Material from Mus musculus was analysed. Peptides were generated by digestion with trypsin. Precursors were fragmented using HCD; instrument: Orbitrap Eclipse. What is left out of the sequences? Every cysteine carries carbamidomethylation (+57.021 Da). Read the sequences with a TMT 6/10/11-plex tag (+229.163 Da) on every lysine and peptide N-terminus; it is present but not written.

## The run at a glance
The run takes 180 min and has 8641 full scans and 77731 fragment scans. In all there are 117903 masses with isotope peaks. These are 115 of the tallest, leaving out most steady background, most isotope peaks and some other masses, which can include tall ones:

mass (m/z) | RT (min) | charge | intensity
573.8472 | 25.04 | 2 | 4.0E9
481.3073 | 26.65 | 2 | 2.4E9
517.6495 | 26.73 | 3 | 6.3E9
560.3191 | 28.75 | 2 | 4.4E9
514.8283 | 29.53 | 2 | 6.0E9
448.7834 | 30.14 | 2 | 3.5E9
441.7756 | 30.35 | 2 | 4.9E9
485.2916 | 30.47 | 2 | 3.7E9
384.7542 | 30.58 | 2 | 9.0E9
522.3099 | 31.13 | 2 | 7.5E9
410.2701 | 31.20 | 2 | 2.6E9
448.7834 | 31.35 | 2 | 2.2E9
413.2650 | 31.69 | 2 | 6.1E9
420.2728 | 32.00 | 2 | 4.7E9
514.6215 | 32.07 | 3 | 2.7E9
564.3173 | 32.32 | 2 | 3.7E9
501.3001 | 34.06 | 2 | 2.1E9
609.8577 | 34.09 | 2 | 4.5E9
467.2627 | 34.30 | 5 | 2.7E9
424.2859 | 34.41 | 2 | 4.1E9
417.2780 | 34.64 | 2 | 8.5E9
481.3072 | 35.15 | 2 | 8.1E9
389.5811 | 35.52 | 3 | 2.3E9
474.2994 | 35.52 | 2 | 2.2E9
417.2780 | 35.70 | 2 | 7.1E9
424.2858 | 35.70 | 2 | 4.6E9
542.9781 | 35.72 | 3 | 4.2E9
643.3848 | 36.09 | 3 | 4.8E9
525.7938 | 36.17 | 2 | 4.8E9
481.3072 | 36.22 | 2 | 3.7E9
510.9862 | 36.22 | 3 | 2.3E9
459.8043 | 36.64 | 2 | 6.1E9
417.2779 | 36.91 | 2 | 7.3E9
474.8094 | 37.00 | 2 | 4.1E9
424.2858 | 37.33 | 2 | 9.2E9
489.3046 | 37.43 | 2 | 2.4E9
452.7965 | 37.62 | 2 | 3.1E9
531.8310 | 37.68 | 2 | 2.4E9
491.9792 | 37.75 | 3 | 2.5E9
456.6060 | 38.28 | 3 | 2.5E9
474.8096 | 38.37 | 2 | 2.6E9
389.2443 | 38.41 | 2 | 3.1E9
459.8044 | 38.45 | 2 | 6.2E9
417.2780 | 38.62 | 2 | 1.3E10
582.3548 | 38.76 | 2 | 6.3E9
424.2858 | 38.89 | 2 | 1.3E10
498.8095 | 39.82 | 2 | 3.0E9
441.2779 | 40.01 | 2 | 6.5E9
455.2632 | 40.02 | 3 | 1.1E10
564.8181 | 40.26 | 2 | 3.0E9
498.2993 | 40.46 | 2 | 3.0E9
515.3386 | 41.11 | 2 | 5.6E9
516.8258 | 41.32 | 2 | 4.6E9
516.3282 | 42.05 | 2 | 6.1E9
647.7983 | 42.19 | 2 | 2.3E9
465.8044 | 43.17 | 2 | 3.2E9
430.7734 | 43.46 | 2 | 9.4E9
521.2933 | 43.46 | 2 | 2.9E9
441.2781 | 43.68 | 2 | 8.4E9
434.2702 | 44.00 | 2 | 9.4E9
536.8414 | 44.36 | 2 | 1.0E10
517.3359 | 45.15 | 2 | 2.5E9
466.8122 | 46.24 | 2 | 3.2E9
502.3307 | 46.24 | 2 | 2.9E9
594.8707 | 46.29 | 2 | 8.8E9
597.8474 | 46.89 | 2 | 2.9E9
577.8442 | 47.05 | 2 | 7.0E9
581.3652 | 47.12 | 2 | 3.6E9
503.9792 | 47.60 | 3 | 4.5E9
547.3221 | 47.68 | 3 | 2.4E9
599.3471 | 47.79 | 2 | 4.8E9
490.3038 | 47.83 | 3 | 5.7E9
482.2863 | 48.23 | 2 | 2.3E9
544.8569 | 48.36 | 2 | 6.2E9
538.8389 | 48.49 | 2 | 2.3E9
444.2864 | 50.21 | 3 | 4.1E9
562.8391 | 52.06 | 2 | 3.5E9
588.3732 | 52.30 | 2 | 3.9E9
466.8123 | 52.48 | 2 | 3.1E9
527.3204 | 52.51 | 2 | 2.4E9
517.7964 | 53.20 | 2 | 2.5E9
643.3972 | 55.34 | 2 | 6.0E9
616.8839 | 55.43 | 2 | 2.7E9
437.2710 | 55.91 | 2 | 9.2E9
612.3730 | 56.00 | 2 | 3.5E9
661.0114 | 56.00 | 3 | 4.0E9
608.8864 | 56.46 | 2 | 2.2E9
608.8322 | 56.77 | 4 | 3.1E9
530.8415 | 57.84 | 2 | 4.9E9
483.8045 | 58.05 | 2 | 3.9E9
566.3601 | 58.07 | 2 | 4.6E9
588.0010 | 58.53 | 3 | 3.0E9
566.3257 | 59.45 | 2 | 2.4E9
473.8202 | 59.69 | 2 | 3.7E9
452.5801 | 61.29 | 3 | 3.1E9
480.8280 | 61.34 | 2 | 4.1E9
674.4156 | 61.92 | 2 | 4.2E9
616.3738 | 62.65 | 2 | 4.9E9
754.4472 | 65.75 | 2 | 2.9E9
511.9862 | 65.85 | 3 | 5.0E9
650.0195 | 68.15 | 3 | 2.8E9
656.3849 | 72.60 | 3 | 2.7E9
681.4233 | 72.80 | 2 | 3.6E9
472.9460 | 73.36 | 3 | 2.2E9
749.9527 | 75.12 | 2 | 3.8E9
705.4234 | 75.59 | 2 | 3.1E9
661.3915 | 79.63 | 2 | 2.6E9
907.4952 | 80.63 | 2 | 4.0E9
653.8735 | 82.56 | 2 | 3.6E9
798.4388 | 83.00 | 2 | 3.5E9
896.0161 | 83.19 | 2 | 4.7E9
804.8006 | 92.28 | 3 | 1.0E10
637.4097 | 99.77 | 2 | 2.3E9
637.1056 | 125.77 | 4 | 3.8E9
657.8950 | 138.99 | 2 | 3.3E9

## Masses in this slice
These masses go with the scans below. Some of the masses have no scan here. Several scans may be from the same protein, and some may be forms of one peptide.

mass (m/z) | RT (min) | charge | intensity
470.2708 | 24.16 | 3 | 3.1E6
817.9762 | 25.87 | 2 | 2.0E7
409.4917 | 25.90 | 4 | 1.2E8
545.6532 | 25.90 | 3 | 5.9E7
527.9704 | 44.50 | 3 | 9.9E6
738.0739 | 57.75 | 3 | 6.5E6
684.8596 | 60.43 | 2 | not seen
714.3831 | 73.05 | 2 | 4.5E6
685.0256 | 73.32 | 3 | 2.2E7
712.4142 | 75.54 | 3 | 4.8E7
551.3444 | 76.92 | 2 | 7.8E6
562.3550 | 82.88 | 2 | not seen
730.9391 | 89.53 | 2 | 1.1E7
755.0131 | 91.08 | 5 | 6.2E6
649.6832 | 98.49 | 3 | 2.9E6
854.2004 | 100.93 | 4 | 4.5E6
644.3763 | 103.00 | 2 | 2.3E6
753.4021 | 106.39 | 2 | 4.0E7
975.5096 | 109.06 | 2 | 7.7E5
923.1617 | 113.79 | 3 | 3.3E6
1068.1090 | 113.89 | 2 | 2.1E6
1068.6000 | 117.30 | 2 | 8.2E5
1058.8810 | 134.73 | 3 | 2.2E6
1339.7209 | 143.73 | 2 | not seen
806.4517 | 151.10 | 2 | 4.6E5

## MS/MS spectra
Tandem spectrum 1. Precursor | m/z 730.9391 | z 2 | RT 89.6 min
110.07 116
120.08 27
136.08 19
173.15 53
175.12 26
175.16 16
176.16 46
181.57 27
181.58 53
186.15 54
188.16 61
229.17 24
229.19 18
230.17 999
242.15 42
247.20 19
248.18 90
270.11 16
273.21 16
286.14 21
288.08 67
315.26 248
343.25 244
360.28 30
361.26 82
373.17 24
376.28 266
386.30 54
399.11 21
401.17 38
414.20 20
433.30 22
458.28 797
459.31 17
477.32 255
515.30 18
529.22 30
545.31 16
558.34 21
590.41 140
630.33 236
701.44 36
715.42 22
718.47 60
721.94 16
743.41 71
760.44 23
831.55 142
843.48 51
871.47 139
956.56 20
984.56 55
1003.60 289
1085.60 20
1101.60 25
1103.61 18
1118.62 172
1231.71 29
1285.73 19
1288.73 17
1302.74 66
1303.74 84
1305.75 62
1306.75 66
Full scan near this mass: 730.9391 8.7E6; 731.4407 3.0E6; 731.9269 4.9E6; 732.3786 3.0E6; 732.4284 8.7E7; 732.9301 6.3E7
Peak assignments:
m/z 230.17: tag ion
m/z 458.28: b2
m/z 1003.60: y7
m/z 376.28: y1
m/z 477.32: y2
m/z 315.26: a1
m/z 343.25: b1
m/z 630.33: b4
m/z 1118.62: y8
m/z 831.55: y5
m/z 590.41: y3
m/z 871.47: b6
m/z 743.41: b5
m/z 288.08: int. N[+0.9840]GD
m/z 718.47: y4
m/z 984.56: b7
m/z 843.48: a6
m/z 242.15: int. LQ
m/z 401.17: int. N[+0.9840]GDL
m/z 701.44: y4-NH3
m/z 1101.60: y8-NH3
m/z 715.42: a5
m/z 286.14: int. GDL
m/z 414.20: int. GDLQ
m/z 956.56: a7
m/z 1085.60: b8
m/z 515.30: b3
m/z 459.31: y2-H2O
m/z 721.94: precursor-H2O²⁺
Best match: IN[+0.9840]GDLQITK
P(correct): 0.99
Protein: Galectin (Gm49486, E9QAC6)

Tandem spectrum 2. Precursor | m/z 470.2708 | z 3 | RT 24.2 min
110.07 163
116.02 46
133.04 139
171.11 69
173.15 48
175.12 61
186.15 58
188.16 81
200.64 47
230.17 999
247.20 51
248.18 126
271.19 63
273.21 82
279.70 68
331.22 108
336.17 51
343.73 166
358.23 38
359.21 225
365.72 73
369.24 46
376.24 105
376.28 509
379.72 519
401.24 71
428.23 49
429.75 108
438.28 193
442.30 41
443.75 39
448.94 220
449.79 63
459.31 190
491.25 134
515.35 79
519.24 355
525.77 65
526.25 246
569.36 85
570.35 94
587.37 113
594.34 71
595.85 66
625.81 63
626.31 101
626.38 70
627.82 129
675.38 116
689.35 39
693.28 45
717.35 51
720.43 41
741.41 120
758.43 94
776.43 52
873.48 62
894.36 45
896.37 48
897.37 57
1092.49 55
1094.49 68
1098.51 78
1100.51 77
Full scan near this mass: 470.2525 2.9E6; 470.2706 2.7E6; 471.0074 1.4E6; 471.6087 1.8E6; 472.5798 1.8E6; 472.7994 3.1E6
Peak assignments:
m/z 230.17: tag ion
m/z 379.72: b5²⁺
m/z 376.28: y1
m/z 448.94: precursor-CH4SO³⁺
m/z 459.31: y2-CH4SO
m/z 741.41: b5-NH3
m/z 587.37: y3-CH4SO
m/z 758.43: b5
m/z 569.36: b3-NH3
m/z 626.38: b4-NH3
m/z 443.75: b6²⁺
Best match: RTVGDQM[+15.9949]K
P(correct): 0.90
Protein: Pre-mRNA-processing factor 6 (Prpf6, Q91YR7)

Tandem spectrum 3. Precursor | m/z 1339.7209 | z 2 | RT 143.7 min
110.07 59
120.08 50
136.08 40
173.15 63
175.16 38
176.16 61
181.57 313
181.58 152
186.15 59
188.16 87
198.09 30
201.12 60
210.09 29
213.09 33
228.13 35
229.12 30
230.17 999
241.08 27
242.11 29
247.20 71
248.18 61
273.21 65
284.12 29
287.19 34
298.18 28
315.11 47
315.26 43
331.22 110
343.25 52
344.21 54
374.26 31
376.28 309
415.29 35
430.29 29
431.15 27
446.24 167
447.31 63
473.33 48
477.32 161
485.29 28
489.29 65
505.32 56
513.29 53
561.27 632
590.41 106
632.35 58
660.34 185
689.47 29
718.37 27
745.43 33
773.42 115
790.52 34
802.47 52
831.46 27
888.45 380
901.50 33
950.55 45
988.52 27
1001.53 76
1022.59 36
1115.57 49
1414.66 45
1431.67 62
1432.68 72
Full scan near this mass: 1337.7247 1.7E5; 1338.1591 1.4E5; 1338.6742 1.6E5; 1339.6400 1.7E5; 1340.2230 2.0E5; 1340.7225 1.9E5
Peak assignments:
m/z 230.17: tag ion
m/z 561.27: b3
m/z 888.45: b6
m/z 376.28: y1
m/z 660.34: b4
m/z 446.24: b2
m/z 477.32: y2
m/z 773.42: b5
m/z 331.22: b1
m/z 590.41: y3
m/z 1001.53: b7
m/z 1432.68: b11 isotope
m/z 1431.67: b11
m/z 201.12: int. TV
m/z 632.35: a4
m/z 1115.57: b8
m/z 1414.66: b11-NH3
m/z 950.55: y6
m/z 228.13: int. LN
m/z 790.52: y5
m/z 745.43: a5
m/z 229.12: int. LD
m/z 689.47: y4
m/z 431.15: int. NNSD
Best match: TDDVLDLNNSDLIACTVITK
P(correct): 0.99
Protein: Protein CLEC16A (Clec16a, Q80U30)

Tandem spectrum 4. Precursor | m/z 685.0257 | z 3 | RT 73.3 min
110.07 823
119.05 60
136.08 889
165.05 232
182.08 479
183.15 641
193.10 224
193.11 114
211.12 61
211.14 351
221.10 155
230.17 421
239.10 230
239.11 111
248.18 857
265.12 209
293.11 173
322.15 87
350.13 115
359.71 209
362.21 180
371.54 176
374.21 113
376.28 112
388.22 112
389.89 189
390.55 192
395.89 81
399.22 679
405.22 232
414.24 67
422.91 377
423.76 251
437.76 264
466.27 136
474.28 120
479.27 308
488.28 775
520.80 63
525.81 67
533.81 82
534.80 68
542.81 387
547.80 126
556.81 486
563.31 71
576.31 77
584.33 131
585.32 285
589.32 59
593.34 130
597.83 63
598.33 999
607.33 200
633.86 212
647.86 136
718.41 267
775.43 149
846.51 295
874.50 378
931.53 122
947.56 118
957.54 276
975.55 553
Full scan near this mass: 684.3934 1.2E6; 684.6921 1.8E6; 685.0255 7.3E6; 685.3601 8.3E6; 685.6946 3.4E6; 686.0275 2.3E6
Peak assignments:
m/z 230.17: tag ion
Best match: PSTIATSM[+15.9949]RDSLIDSLT
P(correct): 0.35

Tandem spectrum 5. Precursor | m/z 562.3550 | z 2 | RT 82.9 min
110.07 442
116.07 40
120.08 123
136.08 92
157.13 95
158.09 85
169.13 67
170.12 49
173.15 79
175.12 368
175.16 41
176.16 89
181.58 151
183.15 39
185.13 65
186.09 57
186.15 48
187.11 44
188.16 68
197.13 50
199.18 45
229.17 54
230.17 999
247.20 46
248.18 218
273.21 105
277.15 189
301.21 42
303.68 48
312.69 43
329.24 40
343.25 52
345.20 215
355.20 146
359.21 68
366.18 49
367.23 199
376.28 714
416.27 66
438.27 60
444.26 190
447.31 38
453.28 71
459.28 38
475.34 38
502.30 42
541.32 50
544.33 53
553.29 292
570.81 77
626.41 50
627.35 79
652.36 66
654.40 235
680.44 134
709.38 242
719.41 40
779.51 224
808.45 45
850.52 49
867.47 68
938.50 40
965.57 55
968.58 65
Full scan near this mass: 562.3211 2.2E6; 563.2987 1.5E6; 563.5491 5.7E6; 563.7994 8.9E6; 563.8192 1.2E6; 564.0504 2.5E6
Peak assignments:
m/z 230.17: tag ion
m/z 175.12: y1
m/z 654.40: b4
m/z 779.51: y7
m/z 345.20: b1
m/z 444.26: b2
m/z 680.44: y6
m/z 158.09: y1-NH3
m/z 453.28: y4-NH3
m/z 416.27: a2
m/z 626.41: a4
m/z 541.32: b3
m/z 850.52: b6
Best match: DVPLPVVR
P(correct): 0.99
Protein: Protein polybromo-1 (Pbrm1, Q8BSQ9)

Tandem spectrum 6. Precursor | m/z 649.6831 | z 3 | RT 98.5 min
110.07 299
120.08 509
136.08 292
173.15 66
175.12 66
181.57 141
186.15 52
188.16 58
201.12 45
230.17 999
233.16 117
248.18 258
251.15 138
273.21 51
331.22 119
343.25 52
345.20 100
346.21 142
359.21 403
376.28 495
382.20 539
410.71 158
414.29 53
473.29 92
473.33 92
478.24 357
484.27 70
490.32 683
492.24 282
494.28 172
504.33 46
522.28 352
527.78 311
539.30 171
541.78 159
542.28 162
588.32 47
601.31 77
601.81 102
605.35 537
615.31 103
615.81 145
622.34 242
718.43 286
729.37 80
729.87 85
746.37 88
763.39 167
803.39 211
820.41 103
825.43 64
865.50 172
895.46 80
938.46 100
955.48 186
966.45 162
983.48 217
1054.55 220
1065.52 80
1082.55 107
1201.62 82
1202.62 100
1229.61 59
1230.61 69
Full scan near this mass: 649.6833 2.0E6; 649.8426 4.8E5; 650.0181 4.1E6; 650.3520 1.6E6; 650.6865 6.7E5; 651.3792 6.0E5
Peak assignments:
m/z 230.17: tag ion
m/z 490.32: y2
m/z 382.20: b4²⁺
m/z 605.35: y3
m/z 120.08: imm F
m/z 376.28: y1
m/z 136.08: imm Y
m/z 718.43: y4
m/z 492.24: b6²⁺
m/z 1054.55: a7
m/z 983.48: b6
m/z 803.39: b5-NH3
m/z 955.48: a6
m/z 865.50: y5
m/z 763.39: b4
m/z 966.45: b6-NH3
m/z 542.28: b7²⁺ isotope
m/z 541.78: b7²⁺
m/z 410.71: b5²⁺
m/z 615.81: b8²⁺ isotope
m/z 251.15: b2²⁺
m/z 1082.55: b7
m/z 615.31: b8²⁺
m/z 820.41: b5
m/z 345.20: b1
m/z 1202.62: a8 isotope
m/z 473.29: y2-NH3
m/z 746.37: b4-NH3
m/z 729.87: b10²⁺ isotope
m/z 1201.62: a8
m/z 729.37: b10²⁺
m/z 1065.52: b7-NH3
m/z 484.27: b2-NH3
m/z 1230.61: b8 isotope
m/z 1229.61: b8
m/z 588.32: y3-NH3
Best match: DRFDGYVFLDNK
P(correct): 0.99
Protein: UPF3 regulator of nonsense transcripts homolog B (yeast) (Upf3b, Q3ULL6)

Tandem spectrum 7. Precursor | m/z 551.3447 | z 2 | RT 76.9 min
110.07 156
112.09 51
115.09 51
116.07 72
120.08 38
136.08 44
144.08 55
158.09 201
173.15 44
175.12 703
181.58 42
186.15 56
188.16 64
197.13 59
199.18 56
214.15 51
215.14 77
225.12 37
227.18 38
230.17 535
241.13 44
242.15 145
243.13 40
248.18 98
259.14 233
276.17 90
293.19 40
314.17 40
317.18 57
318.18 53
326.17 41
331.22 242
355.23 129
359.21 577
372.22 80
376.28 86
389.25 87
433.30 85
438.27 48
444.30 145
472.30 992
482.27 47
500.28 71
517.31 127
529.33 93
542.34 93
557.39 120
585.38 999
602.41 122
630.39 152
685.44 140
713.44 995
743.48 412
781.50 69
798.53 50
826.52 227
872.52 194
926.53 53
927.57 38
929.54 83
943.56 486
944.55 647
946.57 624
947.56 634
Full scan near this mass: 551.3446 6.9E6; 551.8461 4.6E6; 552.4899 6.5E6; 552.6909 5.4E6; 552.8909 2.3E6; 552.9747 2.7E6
Peak assignments:
m/z 585.38: b3
m/z 713.44: b4
m/z 472.30: b2
m/z 175.12: y1
m/z 359.21: b1
m/z 230.17: tag ion
m/z 743.48: y6
m/z 331.22: a1
m/z 259.14: y2-NH3
m/z 826.52: b5
m/z 158.09: y1-NH3
m/z 630.39: y5
m/z 444.30: a2
m/z 242.15: int. LQ
m/z 685.44: a4
m/z 355.23: int. ILQ
m/z 517.31: y4
m/z 557.39: a3
m/z 542.34: precursor-H2O²⁺
m/z 276.17: y2
m/z 389.25: y3
m/z 372.22: y3-NH3
m/z 215.14: int. IT
m/z 500.28: y4-NH3
m/z 197.13: int. IT-H2O
m/z 199.18: int. IL-CO
m/z 214.15: int. LQ-CO
m/z 112.09: imm R-NH3
m/z 798.53: a5
m/z 227.18: int. IL
m/z 927.57: b6
Best match: EILQITR
P(correct): 0.75
Other contenders: ELIQLTR - 0.10; EILQLTR - 0.10
Leucine and isoleucine cannot be told apart here.
Protein: FGFR1 oncogene partner 2 homolog (Fgfr1op2, Q9CRA9) (or a close relative)

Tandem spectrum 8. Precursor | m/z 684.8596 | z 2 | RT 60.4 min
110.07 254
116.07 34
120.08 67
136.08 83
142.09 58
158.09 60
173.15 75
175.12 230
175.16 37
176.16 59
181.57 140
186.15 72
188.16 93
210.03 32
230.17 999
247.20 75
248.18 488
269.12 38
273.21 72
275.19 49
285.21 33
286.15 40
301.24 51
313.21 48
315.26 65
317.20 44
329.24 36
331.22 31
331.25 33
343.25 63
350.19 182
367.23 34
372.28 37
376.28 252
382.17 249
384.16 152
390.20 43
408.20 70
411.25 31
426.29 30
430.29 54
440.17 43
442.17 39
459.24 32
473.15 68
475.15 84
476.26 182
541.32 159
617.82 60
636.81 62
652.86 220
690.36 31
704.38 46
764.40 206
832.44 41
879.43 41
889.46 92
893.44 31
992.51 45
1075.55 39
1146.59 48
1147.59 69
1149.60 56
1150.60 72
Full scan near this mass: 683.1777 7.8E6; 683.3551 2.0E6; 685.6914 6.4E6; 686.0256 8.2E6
Peak assignments:
m/z 230.17: tag ion
m/z 175.12: y1
m/z 652.86: precursor-CH4SO²⁺
m/z 764.40: y6
m/z 541.32: b3-CH4SO
m/z 889.46: b6-CH4SO
m/z 136.08: imm Y
m/z 158.09: y1-NH3
m/z 704.38: b4-CH4SO
m/z 992.51: y8
m/z 879.43: y7
m/z 832.44: b5-CH4SO
m/z 286.15: y2-NH3
m/z 426.29: b2-CH4SO
Best match: M[+15.9949]LDYQGLQR
P(correct): 0.90
Protein: Galactocerebrosidase (Galc, P54818)

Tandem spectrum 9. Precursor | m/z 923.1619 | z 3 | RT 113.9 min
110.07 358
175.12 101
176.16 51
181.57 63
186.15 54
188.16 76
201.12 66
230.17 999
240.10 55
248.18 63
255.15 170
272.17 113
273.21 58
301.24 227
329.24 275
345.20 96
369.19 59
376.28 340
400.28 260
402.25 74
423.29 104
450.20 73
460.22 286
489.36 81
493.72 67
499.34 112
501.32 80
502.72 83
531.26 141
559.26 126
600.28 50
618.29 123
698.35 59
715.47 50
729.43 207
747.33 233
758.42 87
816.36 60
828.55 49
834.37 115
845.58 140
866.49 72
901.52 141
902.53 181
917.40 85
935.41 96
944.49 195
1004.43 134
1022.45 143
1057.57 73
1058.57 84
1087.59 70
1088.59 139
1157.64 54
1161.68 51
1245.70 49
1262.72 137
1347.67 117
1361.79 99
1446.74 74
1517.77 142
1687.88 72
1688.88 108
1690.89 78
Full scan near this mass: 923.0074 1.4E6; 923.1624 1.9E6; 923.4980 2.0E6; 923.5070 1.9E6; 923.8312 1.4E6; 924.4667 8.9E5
Peak assignments:
m/z 230.17: tag ion
m/z 376.28: y1
m/z 460.22: b2
m/z 747.33: b5
m/z 729.43: y11-NH3²⁺
m/z 1022.45: b8
m/z 531.26: b3
m/z 845.58: y5
m/z 1262.72: y9
m/z 1004.43: b8-H2O
m/z 618.29: b4
m/z 834.37: b6
m/z 423.29: y5²⁺
m/z 1361.79: y10
m/z 345.20: b1
m/z 935.41: b7
m/z 917.40: b7-H2O
m/z 816.36: b6-H2O
m/z 1161.68: y8
m/z 600.28: b4-H2O
m/z 715.47: y4-NH3
m/z 828.55: y5-NH3
m/z 1245.70: y9-NH3
Best match: DDASESTSLSALVTNSDLSLRK
P(correct): 0.98
Protein: FGFR1 oncogene partner 2 homolog (Fgfr1op2, Q9CRA9)

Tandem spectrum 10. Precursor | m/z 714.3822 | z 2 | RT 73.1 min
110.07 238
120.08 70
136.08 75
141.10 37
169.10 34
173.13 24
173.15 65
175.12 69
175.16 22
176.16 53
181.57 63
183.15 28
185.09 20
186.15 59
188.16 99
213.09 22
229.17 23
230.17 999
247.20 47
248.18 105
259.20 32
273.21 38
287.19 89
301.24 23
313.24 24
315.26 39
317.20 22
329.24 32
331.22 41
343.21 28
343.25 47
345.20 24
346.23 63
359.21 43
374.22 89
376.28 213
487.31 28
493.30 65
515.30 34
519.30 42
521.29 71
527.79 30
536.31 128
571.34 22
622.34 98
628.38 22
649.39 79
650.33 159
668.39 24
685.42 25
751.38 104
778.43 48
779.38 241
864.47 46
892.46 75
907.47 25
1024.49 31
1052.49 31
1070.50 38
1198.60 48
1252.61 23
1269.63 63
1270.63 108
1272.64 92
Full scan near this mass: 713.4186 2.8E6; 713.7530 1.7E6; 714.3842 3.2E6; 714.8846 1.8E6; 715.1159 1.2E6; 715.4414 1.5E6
Peak assignments:
m/z 230.17: tag ion
m/z 779.38: b5
m/z 376.28: y1
m/z 650.33: b4
m/z 536.31: y2
m/z 751.38: a5
m/z 622.34: a4
m/z 374.22: b2
m/z 287.19: b1
m/z 649.39: y3
m/z 892.46: b6
m/z 521.29: b3
m/z 120.08: imm F
m/z 493.30: a3
m/z 346.23: a2
m/z 778.43: y4
m/z 864.47: a6
m/z 259.20: a1
m/z 1052.49: b7
m/z 1024.49: a7
m/z 907.47: y5
Best match: GSFEELCK
P(correct): 0.99
Protein: Long-chain-fatty-acid--CoA ligase 5 (Acsl5, Q8JZR0)

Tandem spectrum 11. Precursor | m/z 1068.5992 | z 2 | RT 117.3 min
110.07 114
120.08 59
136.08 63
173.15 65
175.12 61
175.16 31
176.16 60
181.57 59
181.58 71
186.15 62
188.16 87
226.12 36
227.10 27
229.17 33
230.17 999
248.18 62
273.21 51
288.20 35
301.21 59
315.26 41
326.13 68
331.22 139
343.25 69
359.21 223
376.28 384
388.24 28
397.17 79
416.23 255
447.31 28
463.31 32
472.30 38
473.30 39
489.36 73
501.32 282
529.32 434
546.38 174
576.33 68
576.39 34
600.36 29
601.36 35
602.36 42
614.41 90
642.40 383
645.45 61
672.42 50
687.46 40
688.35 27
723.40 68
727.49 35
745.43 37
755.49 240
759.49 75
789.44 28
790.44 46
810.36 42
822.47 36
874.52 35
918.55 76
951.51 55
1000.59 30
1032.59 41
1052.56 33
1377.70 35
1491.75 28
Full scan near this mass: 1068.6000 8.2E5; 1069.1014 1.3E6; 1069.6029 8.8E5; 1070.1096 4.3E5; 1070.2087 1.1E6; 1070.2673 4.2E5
Peak assignments:
m/z 230.17: tag ion
m/z 529.32: b3
m/z 376.28: y1
m/z 642.40: b4
m/z 501.32: a3
m/z 416.23: b2
m/z 755.49: b5
m/z 359.21: b1
m/z 546.38: y3
m/z 331.22: a1
m/z 614.41: a4
m/z 918.55: b6
m/z 759.49: y5
m/z 489.36: y2
m/z 136.08: imm Y
m/z 645.45: y4
m/z 1032.59: b7
m/z 727.49: a5
m/z 874.52: y6
m/z 1377.70: b10
m/z 388.24: a2
m/z 1491.75: b11
Best match: EGLLLYNTEN[+0.9840]NVGLK
P(correct): 0.99
Protein: Tetraspanin-9 (Tspan9, Q8BJU2)

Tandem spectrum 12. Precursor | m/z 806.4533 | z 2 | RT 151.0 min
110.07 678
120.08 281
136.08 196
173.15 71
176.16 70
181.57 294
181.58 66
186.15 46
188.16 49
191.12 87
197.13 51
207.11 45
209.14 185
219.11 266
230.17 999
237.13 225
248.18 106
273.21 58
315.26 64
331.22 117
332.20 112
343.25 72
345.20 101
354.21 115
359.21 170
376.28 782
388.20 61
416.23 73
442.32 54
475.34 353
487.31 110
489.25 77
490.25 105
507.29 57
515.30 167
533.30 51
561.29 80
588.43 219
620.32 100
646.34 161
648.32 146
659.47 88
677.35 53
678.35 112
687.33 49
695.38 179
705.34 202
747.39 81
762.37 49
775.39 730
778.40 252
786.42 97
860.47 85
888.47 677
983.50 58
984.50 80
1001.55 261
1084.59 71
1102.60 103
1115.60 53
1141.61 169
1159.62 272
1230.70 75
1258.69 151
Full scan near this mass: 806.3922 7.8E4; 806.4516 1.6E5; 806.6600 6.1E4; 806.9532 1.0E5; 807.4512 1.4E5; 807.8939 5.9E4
Peak assignments:
m/z 230.17: tag ion
m/z 775.39: b5
m/z 110.07: imm H
m/z 888.47: b6
m/z 1159.62: b9
m/z 1001.55: b7
m/z 359.21: b1
m/z 1141.61: b9-H2O
m/z 515.30: b3
m/z 646.34: b4
m/z 1258.69: b10
m/z 331.22: a1
m/z 354.21: y3
m/z 487.31: a3
m/z 1102.60: b8
m/z 860.47: a6
m/z 747.39: a5
m/z 1230.70: a10
m/z 416.23: b2
m/z 1084.59: b8-H2O
Best match: EGVMELLTGVHVV
P(correct): 0.99
Protein: Probable proline--tRNA ligase, mitochondrial (Pars2, Q8CFI5)

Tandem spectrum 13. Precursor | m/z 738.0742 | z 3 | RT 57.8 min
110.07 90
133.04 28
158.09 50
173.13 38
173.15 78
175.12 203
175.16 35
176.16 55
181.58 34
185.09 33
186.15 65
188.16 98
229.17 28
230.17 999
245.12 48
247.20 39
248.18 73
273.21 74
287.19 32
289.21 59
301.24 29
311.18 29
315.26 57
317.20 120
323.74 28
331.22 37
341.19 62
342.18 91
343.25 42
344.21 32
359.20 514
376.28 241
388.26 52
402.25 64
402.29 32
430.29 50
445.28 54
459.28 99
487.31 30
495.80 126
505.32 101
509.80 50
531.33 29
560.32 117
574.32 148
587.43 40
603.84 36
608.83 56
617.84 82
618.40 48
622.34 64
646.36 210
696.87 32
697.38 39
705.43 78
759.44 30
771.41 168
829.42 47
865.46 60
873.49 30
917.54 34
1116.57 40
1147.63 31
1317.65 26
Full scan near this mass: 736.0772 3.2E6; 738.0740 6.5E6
Peak assignments:
m/z 230.17: tag ion
m/z 376.28: y1
m/z 574.32: b6²⁺
m/z 505.32: y2
m/z 459.28: b4²⁺
m/z 617.84: b7²⁺
m/z 705.43: y4
m/z 402.25: b3²⁺
m/z 865.46: y5
m/z 608.83: b7-H2O²⁺
m/z 509.80: b5²⁺
m/z 618.40: y3
m/z 587.43: b1
m/z 917.54: b4
m/z 344.21: y4-H2O²⁺
m/z 1147.63: b6
m/z 487.31: y2-H2O
m/z 133.04: imm C(cam)
Best match: KSENTESICSLEK
P(correct): 0.99
Protein: UPF3 regulator of nonsense transcripts homolog B (yeast) (Upf3b, Q3ULL6)

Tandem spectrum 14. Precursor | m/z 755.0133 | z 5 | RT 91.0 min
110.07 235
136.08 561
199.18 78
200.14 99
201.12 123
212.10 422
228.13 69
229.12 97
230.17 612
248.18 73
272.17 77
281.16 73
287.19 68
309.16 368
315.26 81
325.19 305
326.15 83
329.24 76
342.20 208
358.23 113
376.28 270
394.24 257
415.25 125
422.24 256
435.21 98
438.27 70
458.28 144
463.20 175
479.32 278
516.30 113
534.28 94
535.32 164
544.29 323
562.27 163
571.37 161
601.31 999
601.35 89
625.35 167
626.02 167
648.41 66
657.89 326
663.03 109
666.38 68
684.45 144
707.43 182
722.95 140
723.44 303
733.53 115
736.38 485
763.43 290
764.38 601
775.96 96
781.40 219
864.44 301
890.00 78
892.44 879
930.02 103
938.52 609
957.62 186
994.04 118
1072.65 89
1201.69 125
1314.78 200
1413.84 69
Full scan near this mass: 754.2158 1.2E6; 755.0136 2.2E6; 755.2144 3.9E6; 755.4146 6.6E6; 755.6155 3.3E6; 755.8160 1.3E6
Peak assignments:
m/z 601.31: b5
m/z 892.44: b7
m/z 230.17: tag ion
m/z 938.52: y13²⁺
m/z 764.38: b6
m/z 136.08: imm Y
m/z 736.38: a6
m/z 212.10: int. PN
m/z 309.16: int. PPN
m/z 657.89: y7²⁺
m/z 544.29: b4
m/z 325.19: int. PNI
m/z 864.44: a7
m/z 479.32: y4²⁺
m/z 376.28: y1
m/z 422.24: int. PPNI
m/z 110.07: imm H
m/z 342.20: int. ILD
m/z 1314.78: y7
m/z 957.62: y4
m/z 707.43: y8²⁺
m/z 463.20: int. PGGNH
m/z 626.02: y13³⁺
m/z 535.32: int. PPNII
m/z 562.27: int. PGGNHV
m/z 1201.69: y6
m/z 415.25: b3
m/z 201.12: int. LD-CO
m/z 994.04: y14-NH3²⁺
m/z 733.53: y2
m/z 358.23: b2
m/z 516.30: a4
m/z 930.02: y13-NH3²⁺
m/z 200.14: int. NI-CO
m/z 229.12: int. LD
m/z 775.96: y9²⁺
m/z 1072.65: y5
m/z 601.35: y6²⁺
m/z 326.15: int. PGGN
m/z 890.00: y12²⁺
m/z 438.27: int. PNII
m/z 228.13: int. NI
m/z 1413.84: y8
m/z 287.19: b1
m/z 666.38: int. PNIILD
m/z 648.41: int. PPNIIL
Best match: GAGEGYQPPNIILDIQPGGNHVIEDSHKK
P(correct): 0.99
Protein: Prolyl endopeptidase-like (Prepl, Q8C167)

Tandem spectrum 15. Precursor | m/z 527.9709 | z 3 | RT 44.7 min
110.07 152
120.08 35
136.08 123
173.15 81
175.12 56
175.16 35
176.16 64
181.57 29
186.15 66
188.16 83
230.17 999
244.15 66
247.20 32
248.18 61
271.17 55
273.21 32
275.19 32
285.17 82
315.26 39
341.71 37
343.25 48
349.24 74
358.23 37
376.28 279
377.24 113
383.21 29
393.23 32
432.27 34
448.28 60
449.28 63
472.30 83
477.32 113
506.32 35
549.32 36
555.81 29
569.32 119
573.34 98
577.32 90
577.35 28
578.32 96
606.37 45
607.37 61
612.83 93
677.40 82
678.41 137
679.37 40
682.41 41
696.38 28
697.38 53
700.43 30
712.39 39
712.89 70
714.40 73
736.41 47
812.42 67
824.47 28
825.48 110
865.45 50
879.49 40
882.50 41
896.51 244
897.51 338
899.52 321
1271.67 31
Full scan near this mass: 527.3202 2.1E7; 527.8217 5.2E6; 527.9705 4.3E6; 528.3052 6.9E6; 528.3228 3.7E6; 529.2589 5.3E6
Peak assignments:
m/z 230.17: tag ion
m/z 376.28: y1
m/z 136.08: imm Y
m/z 573.34: b3
m/z 472.30: b2
m/z 865.45: b5
m/z 343.25: b1
m/z 736.41: b4
m/z 315.26: a1
m/z 700.43: y4-NH3
m/z 555.81: y7²⁺
Best match: LETYENARK
P(correct): 0.90
Protein: Pre-mRNA-processing factor 6 (Prpf6, Q91YR7)

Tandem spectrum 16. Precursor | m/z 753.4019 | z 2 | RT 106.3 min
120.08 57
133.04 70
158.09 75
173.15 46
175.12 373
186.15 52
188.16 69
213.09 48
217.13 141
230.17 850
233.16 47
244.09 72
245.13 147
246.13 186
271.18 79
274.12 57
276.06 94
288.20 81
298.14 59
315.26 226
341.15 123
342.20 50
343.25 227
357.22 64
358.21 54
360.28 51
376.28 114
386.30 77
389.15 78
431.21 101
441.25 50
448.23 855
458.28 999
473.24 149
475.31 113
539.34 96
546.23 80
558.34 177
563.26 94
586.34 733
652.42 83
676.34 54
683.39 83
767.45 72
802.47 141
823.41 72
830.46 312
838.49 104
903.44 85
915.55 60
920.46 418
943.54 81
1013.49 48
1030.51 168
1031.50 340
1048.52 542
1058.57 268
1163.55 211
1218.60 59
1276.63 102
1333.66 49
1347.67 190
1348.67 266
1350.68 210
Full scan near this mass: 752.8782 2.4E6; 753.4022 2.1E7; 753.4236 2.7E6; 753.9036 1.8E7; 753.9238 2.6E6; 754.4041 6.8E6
Peak assignments:
m/z 458.28: b2
m/z 448.23: y3
m/z 230.17: tag ion
m/z 586.34: b3
m/z 1048.52: y8
m/z 920.46: y7
m/z 175.12: y1
m/z 1031.50: y8-NH3
m/z 830.46: b5
m/z 1058.57: b7
m/z 343.25: b1
m/z 315.26: a1
m/z 1163.55: y9
m/z 246.13: int. CI-CO
m/z 558.34: a3
m/z 1030.51: y8-H2O
m/z 473.24: int. PFID
m/z 245.13: int. PF
m/z 802.47: a5
m/z 217.13: int. PF-CO
m/z 341.15: int. DQP
m/z 431.21: y3-NH3
m/z 276.06: int. DC
m/z 563.26: y4
m/z 903.44: y7-NH3
m/z 683.39: b4
m/z 288.20: y2
m/z 943.54: b6
m/z 546.23: y4-NH3
m/z 271.18: y2-NH3
m/z 389.15: int. IDC
m/z 158.09: y1-NH3
m/z 823.41: y6
m/z 244.09: int. DQ
m/z 133.04: imm C(cam)
m/z 915.55: a6
m/z 1218.60: b8
m/z 274.12: int. CI
m/z 120.08: imm F
m/z 676.34: y5
m/z 358.21: int. PFI
Best match: LDQPFIDCIR
P(correct): 0.99
Protein: Prolyl endopeptidase-like (Prepl, Q8C167)

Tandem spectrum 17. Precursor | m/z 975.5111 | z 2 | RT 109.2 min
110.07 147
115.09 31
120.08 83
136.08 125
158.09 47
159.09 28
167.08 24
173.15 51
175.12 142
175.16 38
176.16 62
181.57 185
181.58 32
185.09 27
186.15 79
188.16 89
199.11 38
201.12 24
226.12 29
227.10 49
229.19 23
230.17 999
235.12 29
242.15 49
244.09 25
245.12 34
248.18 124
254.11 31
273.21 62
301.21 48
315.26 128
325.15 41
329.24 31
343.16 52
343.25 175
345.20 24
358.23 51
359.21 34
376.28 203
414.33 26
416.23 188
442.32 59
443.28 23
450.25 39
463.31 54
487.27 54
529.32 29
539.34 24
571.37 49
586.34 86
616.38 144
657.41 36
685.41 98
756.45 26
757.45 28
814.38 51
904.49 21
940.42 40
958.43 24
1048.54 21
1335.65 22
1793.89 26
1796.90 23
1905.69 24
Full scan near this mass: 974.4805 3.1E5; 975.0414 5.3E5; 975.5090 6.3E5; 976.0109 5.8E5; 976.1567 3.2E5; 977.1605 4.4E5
Peak assignments:
m/z 230.17: tag ion
m/z 343.25: b1
m/z 616.38: y6
m/z 175.12: y1
m/z 315.26: a1
m/z 685.41: b4
m/z 442.32: b2
m/z 571.37: b3
m/z 158.09: y1-NH3
m/z 657.41: a4
m/z 245.12: y2-NH3
m/z 414.33: a2
Best match: LVENMSSGTADALGLSR
P(correct): 0.90
Protein: Galectin (Gm49486, E9QAC6)

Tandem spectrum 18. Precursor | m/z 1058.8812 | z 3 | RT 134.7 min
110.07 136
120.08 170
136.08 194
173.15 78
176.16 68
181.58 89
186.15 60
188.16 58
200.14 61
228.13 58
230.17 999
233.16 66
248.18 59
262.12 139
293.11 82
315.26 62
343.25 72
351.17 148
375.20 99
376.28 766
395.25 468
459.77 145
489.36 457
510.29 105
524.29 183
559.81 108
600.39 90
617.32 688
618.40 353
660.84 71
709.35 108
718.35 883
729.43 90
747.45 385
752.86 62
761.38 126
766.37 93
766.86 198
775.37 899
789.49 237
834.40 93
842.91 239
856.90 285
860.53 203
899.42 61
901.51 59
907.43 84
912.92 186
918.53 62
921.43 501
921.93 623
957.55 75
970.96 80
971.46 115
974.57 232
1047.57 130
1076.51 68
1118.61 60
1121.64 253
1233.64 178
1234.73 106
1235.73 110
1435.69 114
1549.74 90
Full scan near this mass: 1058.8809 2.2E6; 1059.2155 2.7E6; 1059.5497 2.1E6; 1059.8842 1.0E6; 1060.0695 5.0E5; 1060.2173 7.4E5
Peak assignments:
m/z 230.17: tag ion
m/z 775.37: b10²⁺
m/z 718.35: b9²⁺
m/z 376.28: y1
m/z 617.32: b7²⁺
m/z 921.93: b12²⁺ isotope
m/z 921.43: b12²⁺
m/z 395.25: b3²⁺
m/z 489.36: y2
m/z 747.45: y4
m/z 618.40: y3
m/z 856.90: b11²⁺
m/z 1121.64: y7
m/z 789.49: b3
m/z 974.57: y6
m/z 860.53: y5
m/z 766.86: b10-NH3²⁺
m/z 136.08: imm Y
m/z 912.92: b12-NH3²⁺
m/z 524.29: b5²⁺
m/z 1233.64: b7
m/z 120.08: imm F
m/z 459.77: b4²⁺
m/z 262.12: int. FN
m/z 1047.57: b5
m/z 971.46: b13²⁺ isotope
m/z 1435.69: b9
m/z 1235.73: y8 isotope
m/z 559.81: b6²⁺
m/z 709.35: b9-H2O²⁺
m/z 1234.73: y8
m/z 375.20: int. LFN
m/z 834.40: y19³⁺
m/z 766.37: b10-H2O²⁺
m/z 600.39: y3-H2O
m/z 729.43: y4-H2O
m/z 1549.74: b10
m/z 293.11: int. YE
m/z 970.96: b13²⁺
m/z 957.55: y6-NH3
m/z 660.84: b8²⁺
m/z 918.53: b4
m/z 200.14: int. NL-CO
m/z 1118.61: b6
m/z 901.51: b4-NH3
m/z 228.13: int. NL
Best match: SKDEEADSDNYEVLFNLEELK
P(correct): 0.99
Protein: Prolyl endopeptidase-like (Prepl, Q8C167)

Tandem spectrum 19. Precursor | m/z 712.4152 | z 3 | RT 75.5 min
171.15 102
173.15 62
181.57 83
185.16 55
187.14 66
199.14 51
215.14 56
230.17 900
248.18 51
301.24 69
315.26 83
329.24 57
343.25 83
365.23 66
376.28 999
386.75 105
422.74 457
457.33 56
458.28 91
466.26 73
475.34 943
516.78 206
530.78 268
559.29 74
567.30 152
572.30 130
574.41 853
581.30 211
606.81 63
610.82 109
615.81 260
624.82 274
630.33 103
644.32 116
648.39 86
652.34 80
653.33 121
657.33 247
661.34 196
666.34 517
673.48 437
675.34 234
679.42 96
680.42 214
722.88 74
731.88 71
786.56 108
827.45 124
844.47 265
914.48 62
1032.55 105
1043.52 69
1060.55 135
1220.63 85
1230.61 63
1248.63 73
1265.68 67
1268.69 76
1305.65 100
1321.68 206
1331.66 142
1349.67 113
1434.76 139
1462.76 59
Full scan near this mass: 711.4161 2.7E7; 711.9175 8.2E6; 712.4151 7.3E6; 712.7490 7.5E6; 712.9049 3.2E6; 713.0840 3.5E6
Peak assignments:
m/z 376.28: y1
m/z 475.34: y2
m/z 230.17: tag ion
m/z 574.41: y3
m/z 666.34: b10-H2O²⁺
m/z 422.74: b5²⁺
m/z 673.48: y4
m/z 624.82: b9²⁺
m/z 530.78: b7²⁺
m/z 844.47: b5
m/z 615.81: b9-H2O²⁺
m/z 675.34: b10²⁺
m/z 581.30: b8²⁺
m/z 1321.68: a10
m/z 1331.66: b10-H2O
m/z 1434.76: a11
m/z 1060.55: b7
m/z 572.30: b8-H2O²⁺
m/z 827.45: b5-NH3
m/z 1349.67: b10
m/z 786.56: y5
m/z 1032.55: a7
m/z 171.15: int. VV-CO
m/z 1220.63: a9
m/z 343.25: b1
m/z 315.26: a1
m/z 722.88: b11-H2O²⁺
m/z 466.26: b6²⁺
m/z 1248.63: b9
m/z 731.88: b11²⁺
m/z 1043.52: b7-NH3
m/z 365.23: b4²⁺
m/z 187.14: int. TL-CO
m/z 1230.61: b9-H2O
m/z 914.48: b6-NH3
m/z 1462.76: b11
m/z 457.33: y2-H2O
m/z 215.14: int. TL
m/z 199.14: int. VV
Best match: IRTEDSETSTLVVVK
P(correct): 0.99
Protein: Prolyl endopeptidase-like (Prepl, Q8C167)

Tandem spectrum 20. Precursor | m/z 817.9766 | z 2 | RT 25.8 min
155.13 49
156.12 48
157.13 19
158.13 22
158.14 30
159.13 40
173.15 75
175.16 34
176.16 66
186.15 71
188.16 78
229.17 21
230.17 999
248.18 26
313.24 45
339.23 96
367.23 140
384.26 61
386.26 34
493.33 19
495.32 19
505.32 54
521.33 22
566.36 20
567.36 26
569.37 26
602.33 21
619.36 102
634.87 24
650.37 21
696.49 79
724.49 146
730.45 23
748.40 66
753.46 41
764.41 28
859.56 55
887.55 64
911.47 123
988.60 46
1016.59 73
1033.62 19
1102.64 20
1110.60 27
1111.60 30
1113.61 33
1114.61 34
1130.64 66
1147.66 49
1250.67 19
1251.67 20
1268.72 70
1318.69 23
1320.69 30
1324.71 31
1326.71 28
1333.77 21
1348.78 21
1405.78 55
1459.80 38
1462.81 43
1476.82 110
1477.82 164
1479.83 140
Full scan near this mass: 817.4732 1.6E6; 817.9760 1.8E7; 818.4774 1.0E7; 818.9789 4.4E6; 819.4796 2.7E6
Peak assignments:
m/z 230.17: tag ion
m/z 724.49: b2
m/z 367.23: b1
m/z 911.47: y5
m/z 619.36: y3
m/z 339.23: a1
m/z 696.49: a2
m/z 1016.59: b4
m/z 1268.72: y6
m/z 748.40: y4
m/z 1130.64: b5
m/z 887.55: b3
m/z 859.56: a3
m/z 505.32: y2
m/z 988.60: a4
m/z 1114.61: b5-NH3 isotope
m/z 1113.61: b5-NH3
m/z 764.41: int. KYEN
m/z 634.87: y6²⁺
m/z 650.37: int. KYE
m/z 602.33: y3-NH3
m/z 1102.64: a5
Best match: HKYENKE
P(correct): 0.99
Protein: Cytochrome b-c1 complex subunit 9 (Uqcr10, Q8R1I1)

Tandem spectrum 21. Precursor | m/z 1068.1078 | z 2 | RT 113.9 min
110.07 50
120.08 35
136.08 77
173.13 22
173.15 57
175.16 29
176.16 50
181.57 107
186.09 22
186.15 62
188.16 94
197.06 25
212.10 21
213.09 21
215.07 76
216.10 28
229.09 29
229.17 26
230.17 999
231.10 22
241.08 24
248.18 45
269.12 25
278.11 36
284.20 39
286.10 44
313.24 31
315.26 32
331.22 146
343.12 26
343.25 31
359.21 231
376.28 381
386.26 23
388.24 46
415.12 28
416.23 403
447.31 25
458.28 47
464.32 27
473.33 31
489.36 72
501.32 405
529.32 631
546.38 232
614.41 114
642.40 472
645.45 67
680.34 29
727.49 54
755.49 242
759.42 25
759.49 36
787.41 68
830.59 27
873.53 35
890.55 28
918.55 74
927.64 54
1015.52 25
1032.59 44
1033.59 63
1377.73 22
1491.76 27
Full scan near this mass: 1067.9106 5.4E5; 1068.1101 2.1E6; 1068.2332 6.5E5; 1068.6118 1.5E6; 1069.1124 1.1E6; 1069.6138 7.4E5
Against scan 11, this peptide measures about 0.98 Da lighter. Recurring here: that scan's b5, b6, b7, y1, y2, y3, y4 and y5. Moved by the same mass: that scan's y6 to 873.53.
Peak assignments:
m/z 230.17: tag ion
m/z 529.32: b3
m/z 642.40: b4
m/z 501.32: a3
m/z 416.23: b2
m/z 376.28: y1
m/z 755.49: b5
m/z 546.38: y3
m/z 359.21: b1
m/z 331.22: a1
m/z 614.41: a4
m/z 136.08: imm Y
m/z 918.55: b6
m/z 489.36: y2
m/z 645.45: y4
m/z 727.49: a5
m/z 388.24: a2
m/z 1032.59: b7
m/z 284.20: int. GLL
m/z 278.11: int. YN
m/z 759.49: y5
m/z 873.53: y6
m/z 229.09: int. NN
m/z 216.10: int. NT
m/z 890.55: a6
m/z 231.10: int. TE
m/z 213.09: int. TE-H2O
Best match: EGLLLYNTENNVGLK
P(correct): 0.99
Protein: Tetraspanin-9 (Tspan9, Q8BJU2)

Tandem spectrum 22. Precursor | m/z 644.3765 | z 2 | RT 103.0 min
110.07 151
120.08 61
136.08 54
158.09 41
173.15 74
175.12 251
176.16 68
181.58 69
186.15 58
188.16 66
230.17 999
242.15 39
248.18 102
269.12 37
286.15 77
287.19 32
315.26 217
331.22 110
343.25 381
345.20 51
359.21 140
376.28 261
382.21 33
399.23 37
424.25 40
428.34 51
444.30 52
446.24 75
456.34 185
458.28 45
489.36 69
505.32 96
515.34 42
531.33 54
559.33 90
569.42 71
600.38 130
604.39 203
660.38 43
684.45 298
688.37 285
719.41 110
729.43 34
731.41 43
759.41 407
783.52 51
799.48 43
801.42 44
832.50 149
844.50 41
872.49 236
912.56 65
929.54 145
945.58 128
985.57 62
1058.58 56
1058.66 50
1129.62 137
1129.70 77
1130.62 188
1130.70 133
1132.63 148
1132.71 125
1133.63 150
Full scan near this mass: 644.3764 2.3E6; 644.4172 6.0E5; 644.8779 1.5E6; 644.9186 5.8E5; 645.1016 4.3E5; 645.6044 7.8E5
Peak assignments:
m/z 230.17: tag ion
m/z 759.41: b5
m/z 688.37: b4
m/z 175.12: y1
m/z 872.49: b6
m/z 929.54: y8
m/z 359.21: b1
m/z 600.38: y5
m/z 331.22: a1
m/z 559.33: b3
m/z 286.15: y2-NH3
m/z 446.24: b2
m/z 985.57: b7
m/z 731.41: a5
m/z 660.38: a4
m/z 844.50: a6
m/z 158.09: y1-NH3
m/z 399.23: y3-NH3
m/z 729.43: y6
Best match: ESLEALLQR
P(correct): 0.99
Protein: Pre-mRNA-processing factor 6 (Prpf6, Q91YR7)

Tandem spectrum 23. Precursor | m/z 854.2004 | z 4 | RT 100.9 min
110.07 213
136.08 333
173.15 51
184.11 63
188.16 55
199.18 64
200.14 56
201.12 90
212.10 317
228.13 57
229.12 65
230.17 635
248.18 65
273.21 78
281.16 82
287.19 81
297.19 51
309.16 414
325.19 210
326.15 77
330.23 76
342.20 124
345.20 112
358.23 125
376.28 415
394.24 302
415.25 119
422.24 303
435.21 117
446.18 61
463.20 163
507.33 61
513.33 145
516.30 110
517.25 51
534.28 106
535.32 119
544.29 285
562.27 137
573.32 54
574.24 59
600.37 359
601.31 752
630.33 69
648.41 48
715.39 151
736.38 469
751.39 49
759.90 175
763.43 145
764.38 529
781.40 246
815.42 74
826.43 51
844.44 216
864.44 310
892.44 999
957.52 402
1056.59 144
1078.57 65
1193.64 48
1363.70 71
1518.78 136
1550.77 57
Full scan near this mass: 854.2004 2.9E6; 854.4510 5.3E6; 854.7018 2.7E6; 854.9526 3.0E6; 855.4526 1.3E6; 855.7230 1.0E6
Against scan 14, this peptide measures about 357.26 Da lighter. The peaks in common include that scan's b1, b2, b3, b4, b5, b6, b7 and y1. Moved by the same mass: scan 14's y4 to 600.37 (y3 here), y5 to 715.39 (y4 here), y6 to 844.44 (y5 here), y7 to 957.52 (y6 here), y8 to 1056.59 (y7 here).
Peak assignments:
m/z 892.44: b7
m/z 601.31: b5
m/z 230.17: tag ion
m/z 764.38: b6
m/z 736.38: a6
m/z 376.28: y1
m/z 309.16: int. PPN
m/z 957.52: y6
m/z 600.37: y3
m/z 136.08: imm Y
m/z 212.10: int. PN
m/z 864.44: a7
m/z 422.24: int. PPNI
m/z 544.29: b4
m/z 844.44: y5
m/z 110.07: imm H
m/z 325.19: int. PNI
m/z 759.90: y12²⁺
m/z 463.20: int. PGGNH
m/z 715.39: y4
m/z 513.33: y2
m/z 1056.59: y7
m/z 562.27: int. PGGNHV
m/z 1518.78: y12
m/z 358.23: b2
m/z 342.20: int. ILD
m/z 415.25: b3
m/z 535.32: int. PPNII
m/z 516.30: a4
m/z 201.12: int. LD-CO
m/z 287.19: b1
m/z 326.15: int. PGGN
m/z 330.23: a2
m/z 815.42: y13-NH3²⁺
m/z 229.12: int. LD
m/z 184.11: int. PN-CO
m/z 228.13: int. NI
m/z 200.14: int. NI-CO
m/z 573.32: a5
m/z 826.43: y5-H2O
m/z 751.39: y12-NH3²⁺
m/z 1193.64: y8
m/z 648.41: int. PPNIIL
Best match: GAGEGYQPPNIILDIQPGGNHVIEDSHK
P(correct): 0.99
Protein: Prolyl endopeptidase-like (Prepl, Q8C167)

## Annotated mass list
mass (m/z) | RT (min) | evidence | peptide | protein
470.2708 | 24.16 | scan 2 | RTVGDQM[+15.9949]K | Prpf6
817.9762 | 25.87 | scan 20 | HKYENKE | Uqcr10
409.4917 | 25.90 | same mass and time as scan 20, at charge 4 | HKYENKE | Uqcr10
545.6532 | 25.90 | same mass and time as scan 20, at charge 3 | HKYENKE | Uqcr10
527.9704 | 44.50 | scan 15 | LETYENARK | Prpf6
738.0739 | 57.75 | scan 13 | KSENTESICSLEK | Upf3b
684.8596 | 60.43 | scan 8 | M[+15.9949]LDYQGLQR | Galc
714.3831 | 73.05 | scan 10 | GSFEELCK | Acsl5
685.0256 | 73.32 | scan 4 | PSTIATSM[+15.9949]RDSLIDSLT (only a guess) | -
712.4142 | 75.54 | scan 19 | IRTEDSETSTLVVVK | Prepl
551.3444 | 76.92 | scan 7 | EILQITR (I or L uncertain) | Fgfr1op2 (or a close relative)
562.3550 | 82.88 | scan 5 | DVPLPVVR | Pbrm1
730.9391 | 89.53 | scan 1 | IN[+0.9840]GDLQITK | Galectin (E9QAC6)
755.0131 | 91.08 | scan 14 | GAGEGYQPPNIILDIQPGGNHVIEDSHKK | Prepl
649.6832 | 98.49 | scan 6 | DRFDGYVFLDNK | Upf3b
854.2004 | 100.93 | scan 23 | GAGEGYQPPNIILDIQPGGNHVIEDSHK | Prepl
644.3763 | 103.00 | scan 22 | ESLEALLQR | Prpf6
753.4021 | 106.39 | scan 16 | LDQPFIDCIR | Prepl
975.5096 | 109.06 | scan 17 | LVENMSSGTADALGLSR | Galectin (E9QAC6)
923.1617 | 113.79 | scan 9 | DDASESTSLSALVTNSDLSLRK | Fgfr1op2
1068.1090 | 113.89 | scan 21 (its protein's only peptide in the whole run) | EGLLLYNTENNVGLK | Tspan9 (rests on one peptide)
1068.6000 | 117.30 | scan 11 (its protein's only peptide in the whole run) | EGLLLYNTEN[+0.9840]NVGLK | Tspan9 (rests on one peptide)
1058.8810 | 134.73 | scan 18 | SKDEEADSDNYEVLFNLEELK | Prepl
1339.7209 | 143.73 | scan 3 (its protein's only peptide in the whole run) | TDDVLDLNNSDLIACTVITK | Clec16a (rests on one peptide)
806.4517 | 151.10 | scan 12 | EGVMELLTGVHVV | Pars2

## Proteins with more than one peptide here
- Scans 1 and 17: 2 peptides of Galectin (Gm49486, E9QAC6). These scans cover residues 125-141 and 520-528 of its 530 residues.
- Scans 2, 15 and 22: 3 peptides of Pre-mRNA-processing factor 6 (Prpf6, Q91YR7). These scans cover residues 54-61, 443-451 and 591-599 of its 941 residues.
- Scans 6 and 13: 2 peptides of UPF3 regulator of nonsense transcripts homolog B (yeast) (Upf3b, Q3ULL6). These scans cover residues 112-123 and 395-407 of its 472 residues.
- Scans 7 and 9: 2 peptides of FGFR1 oncogene partner 2 homolog (Fgfr1op2, Q9CRA9). These scans cover residues 216-222 and 231-252 of its 253 residues. 1 of the peptides could also come from a close relative.
- Scans 14, 16, 18, 19 and 23: 5 peptides of Prolyl endopeptidase-like (Prepl, Q8C167). These scans cover residues 130-160, 172-186 and 668-696 of its 725 residues.